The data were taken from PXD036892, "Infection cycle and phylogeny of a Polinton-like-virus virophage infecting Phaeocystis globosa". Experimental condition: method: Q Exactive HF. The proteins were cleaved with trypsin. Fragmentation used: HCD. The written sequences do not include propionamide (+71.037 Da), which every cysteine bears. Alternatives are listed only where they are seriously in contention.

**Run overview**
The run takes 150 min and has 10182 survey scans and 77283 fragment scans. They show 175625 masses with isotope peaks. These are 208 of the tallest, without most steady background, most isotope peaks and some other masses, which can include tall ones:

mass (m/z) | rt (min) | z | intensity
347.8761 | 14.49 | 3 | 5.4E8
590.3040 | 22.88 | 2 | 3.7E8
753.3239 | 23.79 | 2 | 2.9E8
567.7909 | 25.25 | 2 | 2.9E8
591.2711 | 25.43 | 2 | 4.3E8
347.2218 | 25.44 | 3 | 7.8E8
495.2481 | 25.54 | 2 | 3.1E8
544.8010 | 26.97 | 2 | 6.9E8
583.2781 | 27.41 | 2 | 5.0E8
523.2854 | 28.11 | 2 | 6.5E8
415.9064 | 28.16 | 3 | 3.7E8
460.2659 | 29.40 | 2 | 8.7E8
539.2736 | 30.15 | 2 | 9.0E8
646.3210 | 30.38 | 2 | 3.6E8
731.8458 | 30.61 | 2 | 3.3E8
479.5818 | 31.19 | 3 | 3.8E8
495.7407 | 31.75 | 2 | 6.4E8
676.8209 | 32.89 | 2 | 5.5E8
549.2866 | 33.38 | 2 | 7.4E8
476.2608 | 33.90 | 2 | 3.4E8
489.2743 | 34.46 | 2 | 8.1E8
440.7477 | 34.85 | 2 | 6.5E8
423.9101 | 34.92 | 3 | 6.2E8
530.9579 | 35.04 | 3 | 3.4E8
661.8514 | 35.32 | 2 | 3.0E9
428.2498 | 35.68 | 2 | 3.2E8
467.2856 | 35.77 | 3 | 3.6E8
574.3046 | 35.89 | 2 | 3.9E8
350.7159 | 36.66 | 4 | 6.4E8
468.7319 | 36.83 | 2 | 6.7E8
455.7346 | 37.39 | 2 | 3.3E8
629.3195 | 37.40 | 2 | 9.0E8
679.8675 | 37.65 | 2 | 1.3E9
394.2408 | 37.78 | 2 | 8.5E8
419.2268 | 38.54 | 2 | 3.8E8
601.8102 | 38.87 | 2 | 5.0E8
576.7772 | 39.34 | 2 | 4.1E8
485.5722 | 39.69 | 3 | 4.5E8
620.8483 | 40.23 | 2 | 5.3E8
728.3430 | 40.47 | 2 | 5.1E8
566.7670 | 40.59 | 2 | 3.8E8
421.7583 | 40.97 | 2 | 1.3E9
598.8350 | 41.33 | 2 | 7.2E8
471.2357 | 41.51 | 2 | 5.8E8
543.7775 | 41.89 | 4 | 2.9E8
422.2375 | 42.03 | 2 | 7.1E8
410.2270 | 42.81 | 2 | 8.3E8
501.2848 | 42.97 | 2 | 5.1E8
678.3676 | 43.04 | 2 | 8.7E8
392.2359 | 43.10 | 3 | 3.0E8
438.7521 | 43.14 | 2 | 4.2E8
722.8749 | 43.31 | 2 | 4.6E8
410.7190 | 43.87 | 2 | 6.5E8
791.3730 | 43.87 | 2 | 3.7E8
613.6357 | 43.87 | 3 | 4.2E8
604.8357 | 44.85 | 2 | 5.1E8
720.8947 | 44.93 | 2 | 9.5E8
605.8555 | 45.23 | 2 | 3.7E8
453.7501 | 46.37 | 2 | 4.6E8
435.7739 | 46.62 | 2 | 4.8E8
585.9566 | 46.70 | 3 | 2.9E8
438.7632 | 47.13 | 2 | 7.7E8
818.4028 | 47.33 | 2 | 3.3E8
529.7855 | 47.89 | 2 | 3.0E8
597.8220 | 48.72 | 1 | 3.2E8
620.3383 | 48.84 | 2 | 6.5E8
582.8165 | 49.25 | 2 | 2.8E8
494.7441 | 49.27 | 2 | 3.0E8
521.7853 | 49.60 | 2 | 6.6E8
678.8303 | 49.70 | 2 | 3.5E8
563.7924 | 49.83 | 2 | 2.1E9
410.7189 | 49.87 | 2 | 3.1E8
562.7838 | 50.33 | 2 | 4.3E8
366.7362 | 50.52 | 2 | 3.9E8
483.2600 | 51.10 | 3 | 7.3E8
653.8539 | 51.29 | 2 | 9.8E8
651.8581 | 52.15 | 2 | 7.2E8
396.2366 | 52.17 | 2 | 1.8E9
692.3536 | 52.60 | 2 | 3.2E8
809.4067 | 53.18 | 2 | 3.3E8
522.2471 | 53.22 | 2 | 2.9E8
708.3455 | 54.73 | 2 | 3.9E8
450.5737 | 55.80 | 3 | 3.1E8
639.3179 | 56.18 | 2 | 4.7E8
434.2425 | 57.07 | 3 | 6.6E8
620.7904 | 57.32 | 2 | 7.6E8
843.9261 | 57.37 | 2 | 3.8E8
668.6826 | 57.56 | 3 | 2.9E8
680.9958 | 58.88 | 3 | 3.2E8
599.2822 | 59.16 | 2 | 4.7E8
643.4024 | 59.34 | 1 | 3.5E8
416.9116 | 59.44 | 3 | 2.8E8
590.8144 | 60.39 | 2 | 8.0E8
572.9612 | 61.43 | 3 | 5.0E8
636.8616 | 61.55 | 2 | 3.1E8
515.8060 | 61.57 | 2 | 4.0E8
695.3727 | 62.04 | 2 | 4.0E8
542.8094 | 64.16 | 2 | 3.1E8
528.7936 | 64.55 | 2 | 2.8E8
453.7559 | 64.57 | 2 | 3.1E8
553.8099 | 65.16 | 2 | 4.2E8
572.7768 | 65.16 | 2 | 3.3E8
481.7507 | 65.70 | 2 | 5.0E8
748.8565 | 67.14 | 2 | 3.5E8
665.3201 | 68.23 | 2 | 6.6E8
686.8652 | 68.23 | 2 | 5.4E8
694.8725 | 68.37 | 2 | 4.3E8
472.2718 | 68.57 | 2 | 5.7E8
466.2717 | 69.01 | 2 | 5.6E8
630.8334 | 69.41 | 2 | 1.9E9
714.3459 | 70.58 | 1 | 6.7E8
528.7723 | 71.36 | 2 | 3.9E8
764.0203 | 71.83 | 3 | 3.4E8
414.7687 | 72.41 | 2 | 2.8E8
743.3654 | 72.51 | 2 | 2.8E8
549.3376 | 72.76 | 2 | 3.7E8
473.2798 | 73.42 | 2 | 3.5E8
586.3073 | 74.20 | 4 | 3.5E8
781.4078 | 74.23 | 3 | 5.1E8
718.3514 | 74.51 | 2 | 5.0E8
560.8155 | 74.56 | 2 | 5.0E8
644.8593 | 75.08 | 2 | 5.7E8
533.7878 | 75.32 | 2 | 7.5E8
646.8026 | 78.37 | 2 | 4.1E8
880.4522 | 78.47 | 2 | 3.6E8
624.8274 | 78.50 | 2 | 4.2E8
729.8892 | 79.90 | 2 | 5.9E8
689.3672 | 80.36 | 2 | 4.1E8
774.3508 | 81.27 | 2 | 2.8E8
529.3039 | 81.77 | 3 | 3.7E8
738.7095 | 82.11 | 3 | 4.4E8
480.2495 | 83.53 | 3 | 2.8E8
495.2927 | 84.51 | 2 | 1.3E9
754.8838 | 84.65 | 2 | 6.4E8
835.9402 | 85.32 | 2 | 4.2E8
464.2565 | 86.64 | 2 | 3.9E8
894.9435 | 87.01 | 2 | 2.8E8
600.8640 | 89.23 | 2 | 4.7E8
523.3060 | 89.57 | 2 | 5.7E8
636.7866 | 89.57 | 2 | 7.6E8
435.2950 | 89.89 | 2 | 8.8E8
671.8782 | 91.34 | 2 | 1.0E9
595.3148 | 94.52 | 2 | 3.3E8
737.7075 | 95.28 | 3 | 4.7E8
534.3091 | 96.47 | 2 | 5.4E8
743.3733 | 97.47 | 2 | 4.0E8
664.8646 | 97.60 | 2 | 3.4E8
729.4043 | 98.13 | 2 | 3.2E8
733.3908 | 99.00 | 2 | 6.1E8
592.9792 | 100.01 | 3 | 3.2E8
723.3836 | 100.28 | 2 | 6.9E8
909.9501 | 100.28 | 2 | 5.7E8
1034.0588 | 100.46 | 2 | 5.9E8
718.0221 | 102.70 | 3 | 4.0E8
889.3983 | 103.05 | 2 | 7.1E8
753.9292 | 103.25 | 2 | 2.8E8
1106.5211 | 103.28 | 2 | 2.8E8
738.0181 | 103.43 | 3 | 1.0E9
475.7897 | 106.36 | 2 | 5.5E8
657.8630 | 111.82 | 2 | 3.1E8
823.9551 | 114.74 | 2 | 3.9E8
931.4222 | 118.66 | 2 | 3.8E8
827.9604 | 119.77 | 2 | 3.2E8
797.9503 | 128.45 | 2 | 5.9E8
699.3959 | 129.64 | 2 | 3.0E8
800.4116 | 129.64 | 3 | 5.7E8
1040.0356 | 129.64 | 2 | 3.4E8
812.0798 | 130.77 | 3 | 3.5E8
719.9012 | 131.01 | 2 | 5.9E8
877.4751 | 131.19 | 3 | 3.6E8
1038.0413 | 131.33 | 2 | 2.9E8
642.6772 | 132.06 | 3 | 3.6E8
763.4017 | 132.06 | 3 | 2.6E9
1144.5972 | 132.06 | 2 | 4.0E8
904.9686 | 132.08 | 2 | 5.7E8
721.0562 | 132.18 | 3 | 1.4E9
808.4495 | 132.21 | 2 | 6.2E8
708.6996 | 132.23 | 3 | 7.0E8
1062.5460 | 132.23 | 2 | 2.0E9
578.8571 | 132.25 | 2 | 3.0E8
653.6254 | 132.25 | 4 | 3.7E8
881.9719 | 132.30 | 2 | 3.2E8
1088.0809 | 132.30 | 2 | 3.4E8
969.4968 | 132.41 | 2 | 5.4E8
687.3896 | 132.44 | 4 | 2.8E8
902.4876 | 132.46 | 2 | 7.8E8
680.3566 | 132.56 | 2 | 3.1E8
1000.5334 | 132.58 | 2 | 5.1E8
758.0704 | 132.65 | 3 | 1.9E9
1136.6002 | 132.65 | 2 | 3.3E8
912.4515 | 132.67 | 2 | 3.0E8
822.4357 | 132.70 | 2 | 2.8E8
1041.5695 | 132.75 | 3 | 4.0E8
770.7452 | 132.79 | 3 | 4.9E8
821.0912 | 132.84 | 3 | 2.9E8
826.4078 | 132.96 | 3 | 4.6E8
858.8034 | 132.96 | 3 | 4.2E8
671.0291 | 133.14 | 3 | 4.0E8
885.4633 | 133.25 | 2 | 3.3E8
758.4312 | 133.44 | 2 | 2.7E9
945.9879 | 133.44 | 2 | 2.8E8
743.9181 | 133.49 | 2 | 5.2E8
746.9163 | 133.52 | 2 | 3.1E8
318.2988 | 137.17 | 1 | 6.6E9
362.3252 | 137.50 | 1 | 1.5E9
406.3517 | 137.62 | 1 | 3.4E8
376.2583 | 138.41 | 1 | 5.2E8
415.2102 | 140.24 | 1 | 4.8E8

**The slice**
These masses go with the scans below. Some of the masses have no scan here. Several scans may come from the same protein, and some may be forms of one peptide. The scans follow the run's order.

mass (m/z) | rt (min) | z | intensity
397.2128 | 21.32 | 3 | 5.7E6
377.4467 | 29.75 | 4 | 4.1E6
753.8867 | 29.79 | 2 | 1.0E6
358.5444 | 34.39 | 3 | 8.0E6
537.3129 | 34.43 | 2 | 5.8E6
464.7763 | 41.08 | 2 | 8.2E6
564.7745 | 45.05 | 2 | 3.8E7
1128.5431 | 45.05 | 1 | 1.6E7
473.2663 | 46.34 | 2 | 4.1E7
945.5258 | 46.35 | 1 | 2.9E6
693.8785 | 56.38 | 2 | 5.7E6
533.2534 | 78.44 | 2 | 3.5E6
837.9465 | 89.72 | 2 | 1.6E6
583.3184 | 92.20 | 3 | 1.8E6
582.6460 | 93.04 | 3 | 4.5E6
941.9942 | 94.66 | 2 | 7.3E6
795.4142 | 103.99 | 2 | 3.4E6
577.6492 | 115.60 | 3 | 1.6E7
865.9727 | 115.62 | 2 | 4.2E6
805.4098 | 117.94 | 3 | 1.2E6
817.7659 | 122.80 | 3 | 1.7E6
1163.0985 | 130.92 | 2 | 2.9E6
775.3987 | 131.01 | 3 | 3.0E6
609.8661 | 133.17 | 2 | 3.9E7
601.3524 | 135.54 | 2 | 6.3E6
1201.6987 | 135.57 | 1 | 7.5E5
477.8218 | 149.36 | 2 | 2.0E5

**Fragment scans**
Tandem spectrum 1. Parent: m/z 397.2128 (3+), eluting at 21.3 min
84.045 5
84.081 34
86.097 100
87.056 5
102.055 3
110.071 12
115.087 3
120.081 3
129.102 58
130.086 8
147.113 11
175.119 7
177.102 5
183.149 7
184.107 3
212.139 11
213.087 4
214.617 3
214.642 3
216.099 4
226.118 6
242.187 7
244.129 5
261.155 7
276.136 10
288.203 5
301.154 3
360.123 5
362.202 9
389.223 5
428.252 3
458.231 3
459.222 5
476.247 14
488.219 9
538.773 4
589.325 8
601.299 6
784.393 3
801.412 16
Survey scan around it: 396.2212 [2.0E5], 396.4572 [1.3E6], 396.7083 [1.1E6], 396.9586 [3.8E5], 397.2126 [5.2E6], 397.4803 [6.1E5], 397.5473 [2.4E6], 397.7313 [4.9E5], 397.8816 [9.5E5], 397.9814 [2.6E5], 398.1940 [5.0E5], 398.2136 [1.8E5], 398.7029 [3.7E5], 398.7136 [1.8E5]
Ions assigned: y1+ 147.11 | y2+ 261.16 | y3+ 362.20 | y4+ 476.25 | y5+ 589.33 | y7+ 801.41 | y9++ 538.77 | b2+ 242.19 | b3+ 389.22 | b5+ 601.30 | b5++ 301.15 | y1-H2O+ 129.10 | y1-NH3+ 130.09 | y2-NH3+ 244.13 | y4-H2O+ 458.23 | y4-NH3+ 459.22 | y7-NH3+ 784.39 | internal PD 213.09 | internal NT 216.10 | internal KM[Oxidation] 276.14 | internal M[Oxidation]PD 360.12 | internal KM[Oxidation]PD 488.22 | immonium K-NH3 84.08 | immonium L/I 86.10 | immonium N 87.06
Candidate sequences: {"IKM[Oxidation]PDLNTNK": 0.99}

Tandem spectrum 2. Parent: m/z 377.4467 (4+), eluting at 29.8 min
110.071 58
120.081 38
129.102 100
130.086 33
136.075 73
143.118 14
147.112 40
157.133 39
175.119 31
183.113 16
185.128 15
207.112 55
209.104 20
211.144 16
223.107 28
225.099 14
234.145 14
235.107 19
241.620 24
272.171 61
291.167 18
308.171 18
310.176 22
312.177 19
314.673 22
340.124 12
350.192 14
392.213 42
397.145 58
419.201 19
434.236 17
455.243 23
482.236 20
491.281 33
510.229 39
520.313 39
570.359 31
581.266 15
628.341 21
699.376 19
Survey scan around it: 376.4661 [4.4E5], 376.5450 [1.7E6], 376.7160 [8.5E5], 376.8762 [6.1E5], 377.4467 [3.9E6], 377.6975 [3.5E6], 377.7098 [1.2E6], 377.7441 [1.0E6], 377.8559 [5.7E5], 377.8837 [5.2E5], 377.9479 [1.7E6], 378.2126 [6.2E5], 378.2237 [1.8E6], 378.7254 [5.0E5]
Ions assigned: y1+ 147.11 | y2+ 234.15 | y3+ 291.17 | y4+ 392.21 | y5+ 491.28 | y6+ 628.34 | y6++ 314.67 | y7+ 699.38 | y7++ 350.19 | b3+ 340.12 | b4+ 397.15 | b5+ 510.23 | b6+ 581.27 | y1-H2O+ 129.10 | y1-NH3+ 130.09 | y9-NH3++ 455.24 | a5+ 482.24 | internal HGI 308.17 | immonium H 110.07
Candidate sequences: {"DSHGIAQVAHVTGSK": 0.99}

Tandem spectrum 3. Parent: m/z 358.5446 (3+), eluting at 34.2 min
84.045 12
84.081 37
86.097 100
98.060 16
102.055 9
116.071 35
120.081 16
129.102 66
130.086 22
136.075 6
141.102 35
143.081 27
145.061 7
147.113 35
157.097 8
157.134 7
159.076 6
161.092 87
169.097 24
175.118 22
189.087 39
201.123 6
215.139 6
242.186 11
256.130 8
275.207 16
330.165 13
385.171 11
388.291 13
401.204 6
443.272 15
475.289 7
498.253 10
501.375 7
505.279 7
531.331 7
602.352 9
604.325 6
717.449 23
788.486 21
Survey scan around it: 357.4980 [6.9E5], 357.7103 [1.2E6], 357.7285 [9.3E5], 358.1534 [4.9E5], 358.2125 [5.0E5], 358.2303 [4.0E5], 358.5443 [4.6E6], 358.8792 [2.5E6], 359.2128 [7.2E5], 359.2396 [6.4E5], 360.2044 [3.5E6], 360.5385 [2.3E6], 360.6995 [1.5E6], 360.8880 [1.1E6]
Ions assigned: y1+ 147.11 | y2+ 275.21 | y3+ 388.29 | y4+ 501.38 | y6+ 717.45 | y7+ 788.49 | y8++ 443.27 | b2+ 189.09 | y1-H2O+ 129.10 | y1-NH3+ 130.09 | a2+ 161.09 | internal PA-CO 141.10 | internal AS 159.08 | internal PA 169.10 | internal LK 242.19 | internal SPA 256.13 | internal SEL 330.17 | internal PASE 385.17 | internal ASEL 401.20 | internal PASEL 498.25 | immonium E-H2O 84.05 | immonium K-NH3 84.08 | immonium L/I 86.10 | immonium E 102.06
Candidate sequences: {"TSPASELLKK": 0.99}

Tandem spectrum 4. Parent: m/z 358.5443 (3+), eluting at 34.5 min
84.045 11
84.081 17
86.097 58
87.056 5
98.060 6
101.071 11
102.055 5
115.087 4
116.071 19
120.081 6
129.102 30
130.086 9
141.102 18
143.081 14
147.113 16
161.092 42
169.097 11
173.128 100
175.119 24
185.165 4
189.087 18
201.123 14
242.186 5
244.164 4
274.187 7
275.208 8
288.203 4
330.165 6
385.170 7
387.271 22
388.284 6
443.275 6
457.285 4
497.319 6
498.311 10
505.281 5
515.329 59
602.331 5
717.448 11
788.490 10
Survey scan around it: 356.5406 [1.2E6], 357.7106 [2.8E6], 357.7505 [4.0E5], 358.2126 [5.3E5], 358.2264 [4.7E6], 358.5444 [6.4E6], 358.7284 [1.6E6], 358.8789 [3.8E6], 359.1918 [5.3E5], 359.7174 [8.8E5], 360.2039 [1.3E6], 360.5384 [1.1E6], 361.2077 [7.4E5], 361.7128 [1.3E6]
The same precursor as scan 3 and at about the same time. Recurring here: that scan's b2+, y1+, y2+, y6+, y7+ and y8++.
Ions assigned: y1+ 147.11 | y2+ 275.21 | y6+ 717.45 | y7+ 788.49 | y8++ 443.28 | b2+ 189.09 | y1-H2O+ 129.10 | y1-NH3+ 130.09 | a2+ 161.09 | internal SEL 330.17 | internal PASE 385.17 | immonium E-H2O 84.05 | immonium K-NH3 84.08 | immonium L/I 86.10 | immonium E 102.06
Candidate sequences: {"TSPASELLKK": 0.99}

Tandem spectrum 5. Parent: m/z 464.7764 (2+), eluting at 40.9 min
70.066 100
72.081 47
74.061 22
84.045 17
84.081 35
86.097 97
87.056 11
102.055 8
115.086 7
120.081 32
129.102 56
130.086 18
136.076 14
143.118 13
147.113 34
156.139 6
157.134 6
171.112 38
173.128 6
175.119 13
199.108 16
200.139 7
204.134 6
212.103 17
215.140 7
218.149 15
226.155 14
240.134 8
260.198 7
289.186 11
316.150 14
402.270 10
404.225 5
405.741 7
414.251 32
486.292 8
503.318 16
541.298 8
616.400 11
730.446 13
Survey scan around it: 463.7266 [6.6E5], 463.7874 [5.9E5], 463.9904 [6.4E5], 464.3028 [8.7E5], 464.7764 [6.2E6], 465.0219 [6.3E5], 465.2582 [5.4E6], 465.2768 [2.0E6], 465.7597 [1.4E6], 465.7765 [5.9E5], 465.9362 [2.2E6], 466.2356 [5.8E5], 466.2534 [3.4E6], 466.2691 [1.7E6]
Ions assigned: y1+ 147.11 | y2+ 218.15 | y3+ 289.19 | y4+ 402.27 | y5+ 503.32 | y6+ 616.40 | y7+ 730.45 | y8++ 414.25 | b2+ 199.11 | y1-H2O+ 129.10 | y1-NH3+ 130.09 | y2-H2O+ 200.14 | y5-NH3+ 486.29 | y8-NH3++ 405.74 | a1+ 74.06 | a2+ 171.11 | internal PN 212.10 | internal LT 215.14 | immonium P 70.07 | immonium K-NH3 84.08 | immonium L/I 86.10 | immonium N 87.06
Candidate sequences: {"TPNLTLAAK": 0.99}

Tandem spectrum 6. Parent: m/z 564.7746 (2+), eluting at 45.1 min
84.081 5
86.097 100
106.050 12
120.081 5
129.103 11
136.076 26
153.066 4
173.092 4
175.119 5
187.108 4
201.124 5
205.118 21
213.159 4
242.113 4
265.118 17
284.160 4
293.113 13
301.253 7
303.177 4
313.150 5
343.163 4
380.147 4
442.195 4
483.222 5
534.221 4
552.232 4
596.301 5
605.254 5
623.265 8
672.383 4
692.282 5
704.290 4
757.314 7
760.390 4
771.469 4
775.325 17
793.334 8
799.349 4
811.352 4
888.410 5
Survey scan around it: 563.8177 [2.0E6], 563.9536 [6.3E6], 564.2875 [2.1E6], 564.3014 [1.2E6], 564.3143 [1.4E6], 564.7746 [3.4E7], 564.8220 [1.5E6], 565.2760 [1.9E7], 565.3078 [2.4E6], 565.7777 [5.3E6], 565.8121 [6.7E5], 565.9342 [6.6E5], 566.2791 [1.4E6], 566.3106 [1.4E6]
Ions assigned: y1+ 106.05 | y2+ 205.12 | b2+ 293.11 | b3+ 380.15 | b5+ 552.23 | b6+ 623.27 | b8+ 811.35 | y2-H2O+ 187.11 | b5-H2O+ 534.22 | b6-H2O+ 605.25 | b7-H2O+ 692.28 | b8-H2O+ 793.33 | a2+ 265.12 | internal AT 173.09 | internal LV 213.16 | immonium L/I 86.10 | immonium Y 136.08
Candidate sequences: {"YESATASTLVS": 0.99}

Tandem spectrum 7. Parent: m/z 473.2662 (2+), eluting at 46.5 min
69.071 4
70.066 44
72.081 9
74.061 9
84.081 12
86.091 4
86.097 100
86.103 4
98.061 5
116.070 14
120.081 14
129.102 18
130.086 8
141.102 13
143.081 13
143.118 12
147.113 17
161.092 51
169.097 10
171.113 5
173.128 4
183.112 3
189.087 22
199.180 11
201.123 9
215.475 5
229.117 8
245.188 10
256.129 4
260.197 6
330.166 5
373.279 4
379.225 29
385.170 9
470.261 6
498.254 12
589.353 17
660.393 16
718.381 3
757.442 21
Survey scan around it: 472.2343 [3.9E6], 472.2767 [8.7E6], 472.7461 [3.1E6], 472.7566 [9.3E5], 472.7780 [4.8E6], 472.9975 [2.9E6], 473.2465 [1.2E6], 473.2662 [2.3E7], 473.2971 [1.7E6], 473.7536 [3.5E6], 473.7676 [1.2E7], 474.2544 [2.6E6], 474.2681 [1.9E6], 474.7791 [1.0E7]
Against scan 4, this peptide measures about 128.09 Da lighter. Recurring here: scan 4's b2+ and y1+. Shifted by that mass, divided by the ion's charge: scan 4's y6+ to 589.35 (y5+ here), y7+ to 660.39 (y6+ here), y8++ to 379.23 (y7++ here).
Ions assigned: y1+ 147.11 | y2+ 260.20 | y3+ 373.28 | y5+ 589.35 | y6+ 660.39 | y7+ 757.44 | y7++ 379.23 | b2+ 189.09 | y1-H2O+ 129.10 | y1-NH3+ 130.09 | a1+ 74.06 | a2+ 161.09 | internal PA-CO 141.10 | internal PA 169.10 | internal SPA 256.13 | internal SEL 330.17 | internal PASE 385.17 | internal PASEL 498.25 | immonium P 70.07 | immonium K-NH3 84.08 | immonium L/I 86.10
Candidate sequences: {"TSPASELLK": 0.99}

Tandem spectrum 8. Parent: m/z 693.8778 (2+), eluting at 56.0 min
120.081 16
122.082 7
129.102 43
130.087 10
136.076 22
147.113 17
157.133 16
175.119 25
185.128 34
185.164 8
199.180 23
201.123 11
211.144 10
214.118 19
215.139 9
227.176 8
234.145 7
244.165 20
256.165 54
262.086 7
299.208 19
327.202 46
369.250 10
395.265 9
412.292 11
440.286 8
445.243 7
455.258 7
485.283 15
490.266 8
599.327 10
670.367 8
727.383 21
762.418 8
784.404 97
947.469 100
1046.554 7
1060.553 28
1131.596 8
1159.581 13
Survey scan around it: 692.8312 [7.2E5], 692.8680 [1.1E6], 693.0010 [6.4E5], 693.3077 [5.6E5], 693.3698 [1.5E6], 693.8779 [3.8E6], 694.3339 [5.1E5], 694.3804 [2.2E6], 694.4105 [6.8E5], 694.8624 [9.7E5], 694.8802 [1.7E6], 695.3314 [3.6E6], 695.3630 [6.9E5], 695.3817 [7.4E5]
Ions assigned: no ion series assigned
Candidate sequences: unknown

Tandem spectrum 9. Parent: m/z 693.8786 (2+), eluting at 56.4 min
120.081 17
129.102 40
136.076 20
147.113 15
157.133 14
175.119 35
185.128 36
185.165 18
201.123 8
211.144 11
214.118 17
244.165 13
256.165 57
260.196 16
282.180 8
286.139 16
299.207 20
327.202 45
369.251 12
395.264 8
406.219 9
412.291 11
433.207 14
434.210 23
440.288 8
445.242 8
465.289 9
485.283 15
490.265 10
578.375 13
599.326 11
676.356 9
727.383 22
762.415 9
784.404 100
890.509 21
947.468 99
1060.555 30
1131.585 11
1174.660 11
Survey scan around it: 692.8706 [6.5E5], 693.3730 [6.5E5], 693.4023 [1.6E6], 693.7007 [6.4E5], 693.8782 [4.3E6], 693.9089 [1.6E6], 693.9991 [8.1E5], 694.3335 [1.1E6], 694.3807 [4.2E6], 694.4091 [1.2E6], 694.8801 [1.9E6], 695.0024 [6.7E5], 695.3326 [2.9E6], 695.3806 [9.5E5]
Ions assigned: no ion series assigned
Candidate sequences: no peptide assigned

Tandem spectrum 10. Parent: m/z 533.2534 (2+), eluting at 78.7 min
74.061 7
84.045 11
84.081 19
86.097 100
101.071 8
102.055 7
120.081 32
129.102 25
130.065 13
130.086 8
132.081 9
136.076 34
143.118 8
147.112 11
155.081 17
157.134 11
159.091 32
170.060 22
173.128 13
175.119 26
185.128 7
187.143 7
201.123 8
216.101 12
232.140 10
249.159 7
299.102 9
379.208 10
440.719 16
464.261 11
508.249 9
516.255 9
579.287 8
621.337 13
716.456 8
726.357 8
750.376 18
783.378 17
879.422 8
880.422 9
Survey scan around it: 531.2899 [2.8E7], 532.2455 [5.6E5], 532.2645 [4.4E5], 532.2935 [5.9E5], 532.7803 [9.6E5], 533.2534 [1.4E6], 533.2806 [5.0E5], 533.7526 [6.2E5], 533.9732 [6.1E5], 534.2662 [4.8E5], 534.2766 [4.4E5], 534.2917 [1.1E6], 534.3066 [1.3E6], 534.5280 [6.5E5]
Ions assigned: y1+ 175.12 | y2+ 232.14 | y3+ 379.21 | y4+ 508.25 | y5+ 621.34 | y6+ 750.38 | y7+ 879.42 | immonium E-H2O 84.05 | immonium L/I 86.10 | immonium E 102.06 | immonium F 120.08 | immonium W 159.09 | y7+ iso1 880.42
Candidate sequences: {"WEEIEFGR": 0.99}

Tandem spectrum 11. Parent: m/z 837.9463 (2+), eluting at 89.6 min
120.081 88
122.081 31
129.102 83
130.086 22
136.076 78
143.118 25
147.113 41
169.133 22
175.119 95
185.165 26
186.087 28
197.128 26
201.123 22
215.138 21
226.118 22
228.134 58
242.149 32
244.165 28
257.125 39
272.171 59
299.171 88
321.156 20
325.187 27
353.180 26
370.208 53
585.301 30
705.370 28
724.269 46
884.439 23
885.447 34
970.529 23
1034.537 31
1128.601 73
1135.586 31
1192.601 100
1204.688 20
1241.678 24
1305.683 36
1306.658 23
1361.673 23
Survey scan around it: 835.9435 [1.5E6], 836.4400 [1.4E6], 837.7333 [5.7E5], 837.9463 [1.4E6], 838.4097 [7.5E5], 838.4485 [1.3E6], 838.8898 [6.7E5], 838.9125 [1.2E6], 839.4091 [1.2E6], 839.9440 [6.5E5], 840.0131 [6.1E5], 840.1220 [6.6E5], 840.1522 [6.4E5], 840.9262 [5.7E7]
Ions assigned: y1+ 175.12 | y6+ 705.37 | y9+ 1034.54 | y10+ 1135.59 | y11+ 1192.60 | y12+ 1305.68 | b2+ 228.13 | b3+ 299.17 | b4+ 370.21 | b10+ 970.53 | y11-CH4SO+ 1128.60 | y12-CH4SO+ 1241.68 | b4-NH3+ 353.18 | internal ALG 242.15 | internal NAA 257.13
Candidate sequences: {"LNAALGTTEVLM[Oxidation]AAQR": 0.99}

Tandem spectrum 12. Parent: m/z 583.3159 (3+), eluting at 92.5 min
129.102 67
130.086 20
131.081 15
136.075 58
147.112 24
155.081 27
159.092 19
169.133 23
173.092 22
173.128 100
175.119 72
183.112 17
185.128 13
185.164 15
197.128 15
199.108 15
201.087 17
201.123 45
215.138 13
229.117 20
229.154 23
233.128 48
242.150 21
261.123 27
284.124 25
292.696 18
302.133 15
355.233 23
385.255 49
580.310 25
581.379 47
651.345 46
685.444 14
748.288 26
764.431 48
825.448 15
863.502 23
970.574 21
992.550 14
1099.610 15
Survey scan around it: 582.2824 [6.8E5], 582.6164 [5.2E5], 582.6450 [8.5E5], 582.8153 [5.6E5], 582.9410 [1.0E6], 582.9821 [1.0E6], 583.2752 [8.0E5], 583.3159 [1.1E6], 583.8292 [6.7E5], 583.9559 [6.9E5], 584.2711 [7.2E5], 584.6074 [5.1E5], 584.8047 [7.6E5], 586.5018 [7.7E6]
Ions assigned: y1+ 175.12 | y5++ 292.70 | y6+ 685.44 | y9+ 970.57 | y10+ 1099.61 | b2+ 201.12 | b2-H2O+ 183.11 | a2+ 173.13 | internal PYWEGD 748.29 | immonium Y 136.08 | immonium W 159.09
Candidate sequences: {"TVPYWEGDITPALKR with an M+2 precursor": 0.85}

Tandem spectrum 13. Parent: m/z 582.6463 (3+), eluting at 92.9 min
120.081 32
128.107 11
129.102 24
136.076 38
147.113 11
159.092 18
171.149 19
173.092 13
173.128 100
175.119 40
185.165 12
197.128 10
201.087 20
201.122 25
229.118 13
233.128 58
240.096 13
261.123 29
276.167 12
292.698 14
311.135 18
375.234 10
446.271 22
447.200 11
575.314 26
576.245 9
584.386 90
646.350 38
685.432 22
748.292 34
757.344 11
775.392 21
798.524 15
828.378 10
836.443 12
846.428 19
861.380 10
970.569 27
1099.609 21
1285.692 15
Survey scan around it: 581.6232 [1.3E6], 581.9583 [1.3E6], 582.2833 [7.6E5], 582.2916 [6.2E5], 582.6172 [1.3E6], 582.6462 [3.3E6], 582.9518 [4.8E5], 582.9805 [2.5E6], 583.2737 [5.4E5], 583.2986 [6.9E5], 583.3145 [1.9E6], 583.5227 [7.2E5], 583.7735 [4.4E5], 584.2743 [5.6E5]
Ions assigned: y1+ 175.12 | y5+ 584.39 | y5++ 292.70 | y6+ 685.43 | y7+ 798.52 | y9+ 970.57 | y10+ 1099.61 | y11+ 1285.69 | b2+ 201.12 | a2+ 173.13 | internal VP 197.13 | internal DI 229.12 | internal PY-CO 233.13 | internal PY 261.12 | internal PYW 447.20 | internal PYWE 576.25 | internal PYWEGD 748.29 | immonium Y 136.08 | immonium W 159.09
Candidate sequences: {"TVPYWEGDITPALKR": 0.99}

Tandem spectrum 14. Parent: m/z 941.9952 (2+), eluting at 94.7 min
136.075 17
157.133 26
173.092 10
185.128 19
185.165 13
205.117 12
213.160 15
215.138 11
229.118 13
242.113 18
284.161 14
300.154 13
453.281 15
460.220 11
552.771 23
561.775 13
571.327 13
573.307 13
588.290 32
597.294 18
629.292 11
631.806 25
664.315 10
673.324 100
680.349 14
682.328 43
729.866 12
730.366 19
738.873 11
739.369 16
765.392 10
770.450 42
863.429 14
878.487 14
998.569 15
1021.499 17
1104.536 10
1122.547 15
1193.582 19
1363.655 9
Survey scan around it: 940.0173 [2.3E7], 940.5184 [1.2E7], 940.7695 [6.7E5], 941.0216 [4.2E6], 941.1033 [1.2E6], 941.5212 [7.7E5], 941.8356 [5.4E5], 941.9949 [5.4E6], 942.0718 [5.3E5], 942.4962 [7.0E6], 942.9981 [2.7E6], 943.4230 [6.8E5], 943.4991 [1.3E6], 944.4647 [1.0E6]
Ions assigned: y2+ 205.12 | b2+ 185.13 | b13-H2O++ 680.35 | a2+ 157.13 | immonium Y 136.08
Candidate sequences: {"ALPPTFKYESATASTLVS": 0.40}

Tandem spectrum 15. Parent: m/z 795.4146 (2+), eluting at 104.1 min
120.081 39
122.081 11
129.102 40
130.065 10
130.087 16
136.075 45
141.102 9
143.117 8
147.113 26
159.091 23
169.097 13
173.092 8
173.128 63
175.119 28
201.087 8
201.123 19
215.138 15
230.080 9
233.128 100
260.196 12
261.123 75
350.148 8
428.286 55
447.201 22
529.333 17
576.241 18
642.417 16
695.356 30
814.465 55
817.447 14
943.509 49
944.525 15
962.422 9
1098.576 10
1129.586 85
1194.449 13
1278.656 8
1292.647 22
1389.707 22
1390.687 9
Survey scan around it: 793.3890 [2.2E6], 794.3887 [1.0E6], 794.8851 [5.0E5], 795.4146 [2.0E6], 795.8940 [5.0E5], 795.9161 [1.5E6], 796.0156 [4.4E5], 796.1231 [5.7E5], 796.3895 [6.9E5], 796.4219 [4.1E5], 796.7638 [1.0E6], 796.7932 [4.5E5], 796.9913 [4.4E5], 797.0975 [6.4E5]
Relative to scan 13, this peptide measures about 156.10 Da lighter. The peaks in common include that scan's b2+. Shifted by that mass: that scan's y5+ to 428.29 (y4+ here), y6+ to 529.33 (y5+ here), y7+ to 642.42 (y6+ here), y9+ to 814.47 (y8+ here), y10+ to 943.51 (y9+ here).
Ions assigned: y1+ 147.11 | y2+ 260.20 | y4+ 428.29 | y5+ 529.33 | y6+ 642.42 | y8+ 814.47 | y9+ 943.51 | y10+ 1129.59 | y11+ 1292.65 | y12+ 1389.71 | y12++ 695.36 | b2+ 201.12 | y1-H2O+ 129.10 | y1-NH3+ 130.09 | a2+ 173.13 | internal PA-CO 141.10 | internal PA 169.10 | internal IT 215.14 | internal PY-CO 233.13 | internal PY 261.12 | internal YW 350.15 | internal PYW 447.20 | internal PYWE 576.24 | immonium Y 136.08 | immonium W 159.09
Candidate sequences: {"TVPYWEGDITPALK": 0.99}

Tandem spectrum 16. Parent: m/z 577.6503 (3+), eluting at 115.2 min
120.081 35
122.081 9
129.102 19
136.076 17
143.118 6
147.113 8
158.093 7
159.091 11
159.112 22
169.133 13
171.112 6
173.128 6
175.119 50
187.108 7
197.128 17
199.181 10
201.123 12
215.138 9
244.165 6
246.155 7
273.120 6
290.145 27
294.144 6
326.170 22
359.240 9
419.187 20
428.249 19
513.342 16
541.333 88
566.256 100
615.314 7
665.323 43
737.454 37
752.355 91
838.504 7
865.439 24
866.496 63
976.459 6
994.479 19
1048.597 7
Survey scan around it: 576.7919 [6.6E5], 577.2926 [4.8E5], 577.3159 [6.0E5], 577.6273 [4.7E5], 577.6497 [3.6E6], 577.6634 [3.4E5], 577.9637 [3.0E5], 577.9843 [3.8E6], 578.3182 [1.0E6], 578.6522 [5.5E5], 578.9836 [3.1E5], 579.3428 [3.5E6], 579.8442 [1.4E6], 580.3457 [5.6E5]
Ions assigned: y1+ 175.12 | y2+ 290.15 | y3+ 419.19 | y4+ 566.26 | y5+ 665.32 | y6+ 752.36 | y7+ 865.44 | y8+ 994.48 | b4+ 428.25 | b5+ 541.33 | b7+ 737.45 | b8+ 866.50 | y1-NH3+ 158.09 | y2-NH3+ 273.12 | b10-H2O+ 1048.60 | a5+ 513.34 | a8+ 838.50 | internal SV-CO 159.11 | internal PV-CO 169.13 | internal IS-CO 173.13 | internal SV 187.11 | internal PV 197.13 | internal IS 201.12 | internal PVE 326.17 | immonium F 120.08
Candidate sequences: {"KGEIIPVEISVFEDR": 0.99}

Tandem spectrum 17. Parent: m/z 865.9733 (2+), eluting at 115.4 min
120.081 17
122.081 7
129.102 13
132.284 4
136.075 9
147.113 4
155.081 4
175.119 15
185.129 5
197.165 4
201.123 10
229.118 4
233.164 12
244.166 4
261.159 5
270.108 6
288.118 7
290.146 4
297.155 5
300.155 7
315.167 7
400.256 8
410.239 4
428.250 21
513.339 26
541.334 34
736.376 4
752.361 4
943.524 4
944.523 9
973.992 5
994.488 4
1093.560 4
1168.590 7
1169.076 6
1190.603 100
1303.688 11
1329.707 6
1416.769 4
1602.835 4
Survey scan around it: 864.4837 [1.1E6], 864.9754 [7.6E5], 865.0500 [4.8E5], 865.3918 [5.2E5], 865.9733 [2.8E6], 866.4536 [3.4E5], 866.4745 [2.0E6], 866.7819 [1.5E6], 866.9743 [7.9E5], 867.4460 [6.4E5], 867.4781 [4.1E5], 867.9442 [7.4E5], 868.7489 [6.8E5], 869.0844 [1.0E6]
Same neutral mass as scan 16, in a different charge state and at about the same time. Recurring here: that scan's b4+, b5+, y1+, y2+, y6+ and y8+.
Ions assigned: y1+ 175.12 | y2+ 290.15 | y6+ 752.36 | y8+ 994.49 | y9+ 1093.56 | y10+ 1190.60 | y11+ 1303.69 | y12+ 1416.77 | y14+ 1602.84 | b3+ 315.17 | b4+ 428.25 | b5+ 541.33 | b3-H2O+ 297.16 | b4-H2O+ 410.24 | a4+ 400.26 | a5+ 513.34 | internal IS 201.12 | internal VE 229.12 | internal GEI 300.16 | immonium F 120.08
Candidate sequences: {"KGEIIPVEISVFEDR": 0.99}

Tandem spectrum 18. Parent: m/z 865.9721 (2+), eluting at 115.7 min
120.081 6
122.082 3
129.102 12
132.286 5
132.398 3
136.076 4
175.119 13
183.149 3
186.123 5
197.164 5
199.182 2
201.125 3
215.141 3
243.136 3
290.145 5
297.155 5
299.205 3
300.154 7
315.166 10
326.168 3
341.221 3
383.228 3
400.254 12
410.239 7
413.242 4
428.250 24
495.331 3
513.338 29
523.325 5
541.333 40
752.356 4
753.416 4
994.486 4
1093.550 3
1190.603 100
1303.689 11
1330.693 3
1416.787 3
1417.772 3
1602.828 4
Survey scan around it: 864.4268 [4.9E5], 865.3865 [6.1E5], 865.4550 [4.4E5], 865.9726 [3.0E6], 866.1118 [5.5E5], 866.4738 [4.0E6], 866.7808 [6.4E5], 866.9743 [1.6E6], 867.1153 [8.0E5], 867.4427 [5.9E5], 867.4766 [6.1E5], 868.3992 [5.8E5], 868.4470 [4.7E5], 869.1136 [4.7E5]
The same neutral mass as scan 16, at another charge and at about the same time. Shared peaks include that scan's b4+, b5+, y1+, y2+, y6+ and y8+.
Ions assigned: y1+ 175.12 | y2+ 290.15 | y6+ 752.36 | y8+ 994.49 | y9+ 1093.55 | y10+ 1190.60 | y11+ 1303.69 | y14+ 1602.83 | b2+ 186.12 | b3+ 315.17 | b4+ 428.25 | b5+ 541.33 | b3-H2O+ 297.16 | b4-H2O+ 410.24 | b5-H2O+ 523.33 | a4+ 400.25 | a5+ 513.34 | internal IS 201.13 | internal GEI 300.15 | internal PVE 326.17 | internal GEII 413.24 | immonium F 120.08
Candidate sequences: {"KGEIIPVEISVFEDR": 0.99}

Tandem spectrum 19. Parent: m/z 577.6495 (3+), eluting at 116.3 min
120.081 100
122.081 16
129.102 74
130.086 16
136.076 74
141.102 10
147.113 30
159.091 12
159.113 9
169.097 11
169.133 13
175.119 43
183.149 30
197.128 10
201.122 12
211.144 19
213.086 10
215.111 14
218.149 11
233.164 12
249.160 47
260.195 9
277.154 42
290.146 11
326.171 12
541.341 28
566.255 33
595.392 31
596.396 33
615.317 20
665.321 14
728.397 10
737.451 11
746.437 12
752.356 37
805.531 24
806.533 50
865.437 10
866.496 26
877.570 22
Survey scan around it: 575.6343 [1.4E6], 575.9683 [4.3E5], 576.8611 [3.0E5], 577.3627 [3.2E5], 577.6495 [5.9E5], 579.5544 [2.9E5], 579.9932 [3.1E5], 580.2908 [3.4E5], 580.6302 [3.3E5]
Same precursor as scan 16. Shared peaks include scan 16's b7+, b8+, y1+, y2+, y4+, y5+, y6+ and y7+.
Ions assigned: y1+ 175.12 | y2+ 290.15 | y4+ 566.26 | y5+ 665.32 | y6+ 752.36 | y7+ 865.44 | b5+ 541.34 | b7+ 737.45 | b8+ 866.50 | b2-NH3+ 169.10 | internal PVE 326.17 | immonium F 120.08
Candidate sequences: {"KGEIIPVEISVFEDR": 0.99}

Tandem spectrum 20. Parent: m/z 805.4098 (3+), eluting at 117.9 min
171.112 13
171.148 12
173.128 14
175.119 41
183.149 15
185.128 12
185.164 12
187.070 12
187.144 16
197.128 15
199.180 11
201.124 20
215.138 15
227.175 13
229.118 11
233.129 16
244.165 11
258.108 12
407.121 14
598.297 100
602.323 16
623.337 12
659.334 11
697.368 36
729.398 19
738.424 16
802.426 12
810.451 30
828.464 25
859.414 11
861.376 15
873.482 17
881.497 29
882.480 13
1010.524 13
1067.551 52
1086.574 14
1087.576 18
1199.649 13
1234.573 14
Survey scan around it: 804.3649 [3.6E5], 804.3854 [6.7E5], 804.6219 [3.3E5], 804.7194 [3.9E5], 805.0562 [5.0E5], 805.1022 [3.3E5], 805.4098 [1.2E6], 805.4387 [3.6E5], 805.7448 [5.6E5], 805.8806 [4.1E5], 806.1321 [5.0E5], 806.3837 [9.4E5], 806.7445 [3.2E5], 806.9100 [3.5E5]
Ions assigned: y1+ 175.12 | y4+ 598.30 | y5+ 697.37 | y6+ 810.45 | y8+ 1010.52 | y9+ 1067.55 | b2+ 227.18 | b6+ 729.40 | b7+ 828.46 | b11+ 1234.57 | a2+ 199.18 | internal IG 171.11 | internal AL 185.13 | internal GE 187.07 | internal VP 197.13 | internal GEA 258.11 | internal SGDM[Oxidation] 407.12
Candidate sequences: {"ILQQM[Oxidation]VVSGDM[Oxidation]IGEALVPYYR": 0.99}

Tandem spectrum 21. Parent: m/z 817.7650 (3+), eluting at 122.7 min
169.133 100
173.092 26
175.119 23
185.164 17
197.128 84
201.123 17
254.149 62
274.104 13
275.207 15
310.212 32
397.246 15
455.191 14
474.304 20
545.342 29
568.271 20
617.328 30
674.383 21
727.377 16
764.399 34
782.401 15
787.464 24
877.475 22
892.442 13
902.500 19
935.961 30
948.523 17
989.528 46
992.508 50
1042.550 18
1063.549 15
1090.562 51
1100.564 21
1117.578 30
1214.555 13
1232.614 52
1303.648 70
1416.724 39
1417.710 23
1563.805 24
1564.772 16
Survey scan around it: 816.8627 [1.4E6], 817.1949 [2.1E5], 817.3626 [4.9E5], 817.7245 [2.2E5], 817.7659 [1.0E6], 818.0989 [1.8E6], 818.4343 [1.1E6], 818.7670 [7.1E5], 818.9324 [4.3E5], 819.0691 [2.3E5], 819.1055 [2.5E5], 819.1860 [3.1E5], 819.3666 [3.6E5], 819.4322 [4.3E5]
Ions assigned: y2+ 275.21 | y4+ 474.30 | y5+ 545.34 | y6+ 674.38 | y7+ 787.46 | y8+ 902.50 | y9+ 989.53 | y10+ 1117.58 | y11+ 1232.61 | y12+ 1303.65 | y13+ 1416.72 | y14+ 1563.81 | y14++ 782.40 | y16++ 892.44 | y17++ 935.96 | y18++ 992.51 | y20++ 1090.56 | y20+++ 727.38 | b2+ 173.09 | y10-NH3+ 1100.56 | b3-H2O+ 254.15 | internal VP-CO 169.13 | internal VP 197.13 | internal TV 201.12 | internal PVL 310.21 | internal TVPV 397.25 | internal SGYF 455.19 | internal PVLSGY 617.33
Candidate sequences: {"ATVPVLSGYFLADQSDLEAAQKK": 0.99}

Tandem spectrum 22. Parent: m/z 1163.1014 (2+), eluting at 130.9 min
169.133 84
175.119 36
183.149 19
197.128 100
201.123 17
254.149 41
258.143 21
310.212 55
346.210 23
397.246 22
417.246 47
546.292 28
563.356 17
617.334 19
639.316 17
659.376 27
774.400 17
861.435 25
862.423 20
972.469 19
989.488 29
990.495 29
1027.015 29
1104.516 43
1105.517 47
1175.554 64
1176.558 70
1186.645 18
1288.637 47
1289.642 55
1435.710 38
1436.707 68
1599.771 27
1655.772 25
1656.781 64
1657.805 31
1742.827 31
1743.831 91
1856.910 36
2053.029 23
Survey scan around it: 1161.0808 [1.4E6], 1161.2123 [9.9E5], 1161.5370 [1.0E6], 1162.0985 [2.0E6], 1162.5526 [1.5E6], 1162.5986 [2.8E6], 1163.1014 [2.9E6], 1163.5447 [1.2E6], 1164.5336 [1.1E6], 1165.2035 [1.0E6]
Ions assigned: y3+ 346.21 | y4+ 417.25 | y5+ 546.29 | y6+ 659.38 | y7+ 774.40 | y8+ 861.44 | y9+ 989.49 | y10+ 1104.52 | y11+ 1175.55 | y12+ 1288.64 | y13+ 1435.71 | y16+ 1742.83 | y2-NH3+ 258.14 | y9-NH3+ 972.47 | b3-H2O+ 254.15 | b6-H2O+ 563.36 | internal PVL 310.21 | internal TVPV 397.25 | internal PVLSGY 617.33 | y9+ iso1 990.50 | y10+ iso1 1105.52 | y11+ iso1 1176.56 | y12+ iso1 1289.64 | y13+ iso1 1436.71 | y16+ iso1 1743.83
Candidate sequences: {"ATVPVLSGYFLADQSDLEAAQK with an M+2 precursor": 0.99}

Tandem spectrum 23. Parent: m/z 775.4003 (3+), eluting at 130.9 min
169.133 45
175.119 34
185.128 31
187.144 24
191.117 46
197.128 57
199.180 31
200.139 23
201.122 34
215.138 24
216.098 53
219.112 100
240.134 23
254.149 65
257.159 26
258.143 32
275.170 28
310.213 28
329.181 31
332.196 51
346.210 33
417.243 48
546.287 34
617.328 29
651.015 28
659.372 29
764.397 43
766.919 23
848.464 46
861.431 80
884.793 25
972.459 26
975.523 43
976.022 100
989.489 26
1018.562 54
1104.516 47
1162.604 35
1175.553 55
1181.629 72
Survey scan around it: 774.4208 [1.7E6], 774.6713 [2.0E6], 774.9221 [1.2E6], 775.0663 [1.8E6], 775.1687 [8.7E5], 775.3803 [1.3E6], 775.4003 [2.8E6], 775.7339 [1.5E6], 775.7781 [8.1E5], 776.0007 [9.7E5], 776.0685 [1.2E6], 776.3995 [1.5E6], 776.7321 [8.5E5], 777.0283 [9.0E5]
Ions assigned: y2+ 275.17 | y3+ 346.21 | y4+ 417.24 | y5+ 546.29 | y6+ 659.37 | y8+ 861.43 | y9+ 989.49 | y10+ 1104.52 | y11+ 1175.55 | y2-H2O+ 257.16 | y2-NH3+ 258.14 | y3-NH3+ 329.18 | y9-NH3+ 972.46 | b3-H2O+ 254.15 | internal PVL 310.21 | internal FLA 332.20 | internal PVLSGY 617.33
Candidate sequences: {"ATVPVLSGYFLADQSDLEAAQK with an M+1 precursor": 0.90}

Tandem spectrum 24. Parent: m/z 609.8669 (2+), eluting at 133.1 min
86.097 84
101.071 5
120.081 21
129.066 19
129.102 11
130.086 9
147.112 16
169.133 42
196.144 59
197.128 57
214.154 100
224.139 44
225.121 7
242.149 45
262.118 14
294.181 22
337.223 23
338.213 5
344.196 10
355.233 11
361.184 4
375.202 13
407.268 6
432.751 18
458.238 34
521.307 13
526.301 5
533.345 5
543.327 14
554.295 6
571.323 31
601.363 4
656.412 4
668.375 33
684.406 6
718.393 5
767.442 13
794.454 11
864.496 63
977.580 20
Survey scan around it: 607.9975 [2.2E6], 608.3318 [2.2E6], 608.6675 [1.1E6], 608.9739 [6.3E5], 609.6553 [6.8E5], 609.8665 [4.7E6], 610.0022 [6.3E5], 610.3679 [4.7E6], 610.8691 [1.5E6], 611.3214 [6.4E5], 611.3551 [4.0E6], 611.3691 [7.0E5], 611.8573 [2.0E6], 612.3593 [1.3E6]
Ions assigned: y1+ 147.11 | y2+ 294.18 | y3+ 407.27 | y4+ 521.31 | y5+ 668.38 | y6+ 767.44 | y7+ 864.50 | y7++ 432.75 | y8+ 977.58 | b2+ 242.15 | b3+ 355.23 | y1-H2O+ 129.10 | y1-NH3+ 130.09 | b2-H2O+ 224.14 | b2-NH3+ 225.12 | b3-H2O+ 337.22 | b5-H2O+ 533.35 | b7-H2O+ 794.45 | a1+ 101.07 | a2+ 214.15 | internal PV-CO 169.13 | internal PV 197.13 | internal FN 262.12 | internal PVF 344.20 | internal VFN 361.18 | internal FNI 375.20 | internal PVFN 458.24 | internal PVFNI 571.32 | internal PVFNIF 718.39 | immonium L/I 86.10 | immonium F 120.08
Candidate sequences: {"QILPVFNIFK": 0.99}

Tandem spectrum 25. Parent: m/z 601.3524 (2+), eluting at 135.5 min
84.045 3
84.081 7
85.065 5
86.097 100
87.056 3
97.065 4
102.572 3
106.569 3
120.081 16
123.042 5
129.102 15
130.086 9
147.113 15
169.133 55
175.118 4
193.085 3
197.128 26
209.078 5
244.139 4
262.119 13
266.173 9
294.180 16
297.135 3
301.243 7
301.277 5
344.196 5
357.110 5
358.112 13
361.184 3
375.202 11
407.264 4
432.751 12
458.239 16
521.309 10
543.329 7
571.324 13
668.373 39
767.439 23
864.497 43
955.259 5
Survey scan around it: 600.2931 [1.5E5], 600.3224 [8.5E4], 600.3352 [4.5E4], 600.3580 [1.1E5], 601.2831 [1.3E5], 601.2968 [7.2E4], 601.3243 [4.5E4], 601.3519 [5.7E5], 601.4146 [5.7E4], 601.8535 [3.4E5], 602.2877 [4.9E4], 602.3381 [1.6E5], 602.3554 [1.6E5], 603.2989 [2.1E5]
Against scan 24, the neutral mass is about 17.03 Da lighter. The peaks in common include that scan's y1+, y2+, y3+, y4+, y5+, y6+, y7+ and y7++.
Ions assigned: y1+ 147.11 | y2+ 294.18 | y3+ 407.26 | y4+ 521.31 | y5+ 668.37 | y6+ 767.44 | y7+ 864.50 | y7++ 432.75 | y1-H2O+ 129.10 | y1-NH3+ 130.09 | a1+ 84.05 | a2+ 197.13 | internal FN 262.12 | internal PVF 344.20 | internal VFN 361.18 | internal FNI 375.20 | internal PVFN 458.24 | internal PVFNI 571.32 | immonium K-NH3 84.08 | immonium L/I 86.10 | immonium N 87.06 | immonium F 120.08
Candidate sequences: {"[Gln->pyro-Glu]-QILPVFNIFK": 0.99}

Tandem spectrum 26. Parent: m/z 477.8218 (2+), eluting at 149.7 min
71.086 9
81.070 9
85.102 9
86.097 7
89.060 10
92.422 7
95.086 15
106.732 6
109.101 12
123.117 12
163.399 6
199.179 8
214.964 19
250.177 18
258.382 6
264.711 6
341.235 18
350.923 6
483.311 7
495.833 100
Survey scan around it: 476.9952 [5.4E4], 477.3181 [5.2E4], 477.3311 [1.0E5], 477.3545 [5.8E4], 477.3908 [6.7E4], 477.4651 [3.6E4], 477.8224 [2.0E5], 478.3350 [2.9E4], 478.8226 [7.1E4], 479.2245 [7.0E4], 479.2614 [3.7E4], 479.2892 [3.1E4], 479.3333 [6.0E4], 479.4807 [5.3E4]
Ions assigned: no ion series assigned
Candidate sequences: unidentified

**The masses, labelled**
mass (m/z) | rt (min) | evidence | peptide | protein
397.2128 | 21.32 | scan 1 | IKM[Oxidation]PDLNTNK | 50S ribosomal protein L11, chloroplastic (A0A7S0EY00)
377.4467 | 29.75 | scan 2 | DSHGIAQVAHVTGSK | Small ribosomal subunit protein uS15 N-terminal domain-containing protein (A0A7S0HSF7)
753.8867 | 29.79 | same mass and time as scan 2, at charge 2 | DSHGIAQVAHVTGSK | Small ribosomal subunit protein uS15 N-terminal domain-containing protein (A0A7S0HSF7)
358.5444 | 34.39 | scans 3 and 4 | TSPASELLKK | 50S ribosomal protein L11, chloroplastic (A0A7S0EY00)
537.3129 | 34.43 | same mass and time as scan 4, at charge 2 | TSPASELLKK | 50S ribosomal protein L11, chloroplastic (A0A7S0EY00)
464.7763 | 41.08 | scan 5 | TPNLTLAAK | DUF2828 domain-containing protein (A0A7S0F598)
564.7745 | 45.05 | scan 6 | YESATASTLVS | Small ribosomal subunit protein uS15 N-terminal domain-containing protein (A0A7S0HSF7)
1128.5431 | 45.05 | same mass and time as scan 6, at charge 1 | YESATASTLVS | Small ribosomal subunit protein uS15 N-terminal domain-containing protein (A0A7S0HSF7)
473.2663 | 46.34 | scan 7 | TSPASELLK | 50S ribosomal protein L11, chloroplastic (A0A7S0EY00)
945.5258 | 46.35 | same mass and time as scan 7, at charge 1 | TSPASELLK | 50S ribosomal protein L11, chloroplastic (A0A7S0EY00)
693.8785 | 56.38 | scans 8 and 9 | no label | -
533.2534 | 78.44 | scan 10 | WEEIEFGR | DUF2828 domain-containing protein (A0A7S0F598)
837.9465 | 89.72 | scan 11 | LNAALGTTEVLM[Oxidation]AAQR | DUF2828 domain-containing protein (A0A7S0F598)
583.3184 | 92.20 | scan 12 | TVPYWEGDITPALKR with an M+2 precursor | phosphoglycerate mutase (2,3-diphosphoglycerate-dependent) (A0A7S0EV78)
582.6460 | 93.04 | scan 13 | TVPYWEGDITPALKR | phosphoglycerate mutase (2,3-diphosphoglycerate-dependent) (A0A7S0EV78)
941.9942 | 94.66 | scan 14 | ALPPTFKYESATASTLVS (only a guess) | Small ribosomal subunit protein uS15 N-terminal domain-containing protein (A0A7S0HSF7), if the peptide is right
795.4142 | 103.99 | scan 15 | TVPYWEGDITPALK | phosphoglycerate mutase (2,3-diphosphoglycerate-dependent) (A0A7S0EV78)
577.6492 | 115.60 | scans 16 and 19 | KGEIIPVEISVFEDR | 50S ribosomal protein L11, chloroplastic (A0A7S0EY00)
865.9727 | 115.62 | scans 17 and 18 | KGEIIPVEISVFEDR | 50S ribosomal protein L11, chloroplastic (A0A7S0EY00)
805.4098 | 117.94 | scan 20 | ILQQM[Oxidation]VVSGDM[Oxidation]IGEALVPYYR | Uncharacterized protein (A0A7S1HR77)
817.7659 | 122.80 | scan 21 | ATVPVLSGYFLADQSDLEAAQKK | phosphoglycerate mutase (2,3-diphosphoglycerate-dependent) (A0A7S0EV78)
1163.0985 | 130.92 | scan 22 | ATVPVLSGYFLADQSDLEAAQK with an M+2 precursor | phosphoglycerate mutase (2,3-diphosphoglycerate-dependent) (A0A7S0EV78)
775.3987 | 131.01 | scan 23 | ATVPVLSGYFLADQSDLEAAQK with an M+1 precursor | phosphoglycerate mutase (2,3-diphosphoglycerate-dependent) (A0A7S0EV78)
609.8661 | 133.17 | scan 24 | QILPVFNIFK | Uncharacterized protein (A0A7S1HR77)
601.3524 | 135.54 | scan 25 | [Gln->pyro-Glu]-QILPVFNIFK | Uncharacterized protein (A0A7S1HR77)
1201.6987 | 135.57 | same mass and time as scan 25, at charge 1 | [Gln->pyro-Glu]-QILPVFNIFK | Uncharacterized protein (A0A7S1HR77)
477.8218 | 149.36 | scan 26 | no label | -

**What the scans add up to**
- Scans 1, 3, 4, 7, 16, 17, 18 and 19: 4 peptides of 50S ribosomal protein L11, chloroplastic (PANT1444_LOCUS13919, A0A7S0EY00, Phaeocystis antarctica). These scans cover residues 99-113, 121-130 and 163-172 of its 193 residues.
- Scans 2 and 6: 2 peptides of Small ribosomal subunit protein uS15 N-terminal domain-containing protein (PANT1444_LOCUS15265, A0A7S0HSF7, Phaeocystis antarctica). These scans cover residues 56-70 and 141-151 of its 151 residues. Scan 14 may belong here too.
- Scans 5, 10 and 11: 3 peptides of DUF2828 domain-containing protein (PANT1444_LOCUS16734, A0A7S0F598, Phaeocystis antarctica). These scans cover residues 164-172 and 215-238 of its 358 residues.
- Scans 12, 13, 15, 21, 22 and 23: 4 peptides of phosphoglycerate mutase (2,3-diphosphoglycerate-dependent) (PANT1444_LOCUS13652, A0A7S0EV78, Phaeocystis antarctica). These scans cover residues 199-213 and 268-290 of its 300 residues.
- Scans 20, 24 and 25: 2 peptides of Uncharacterized protein (PCOR1465_LOCUS1606, A0A7S1HR77, Phaeocystis cordata). These scans cover residues 34-64 of its 120 residues.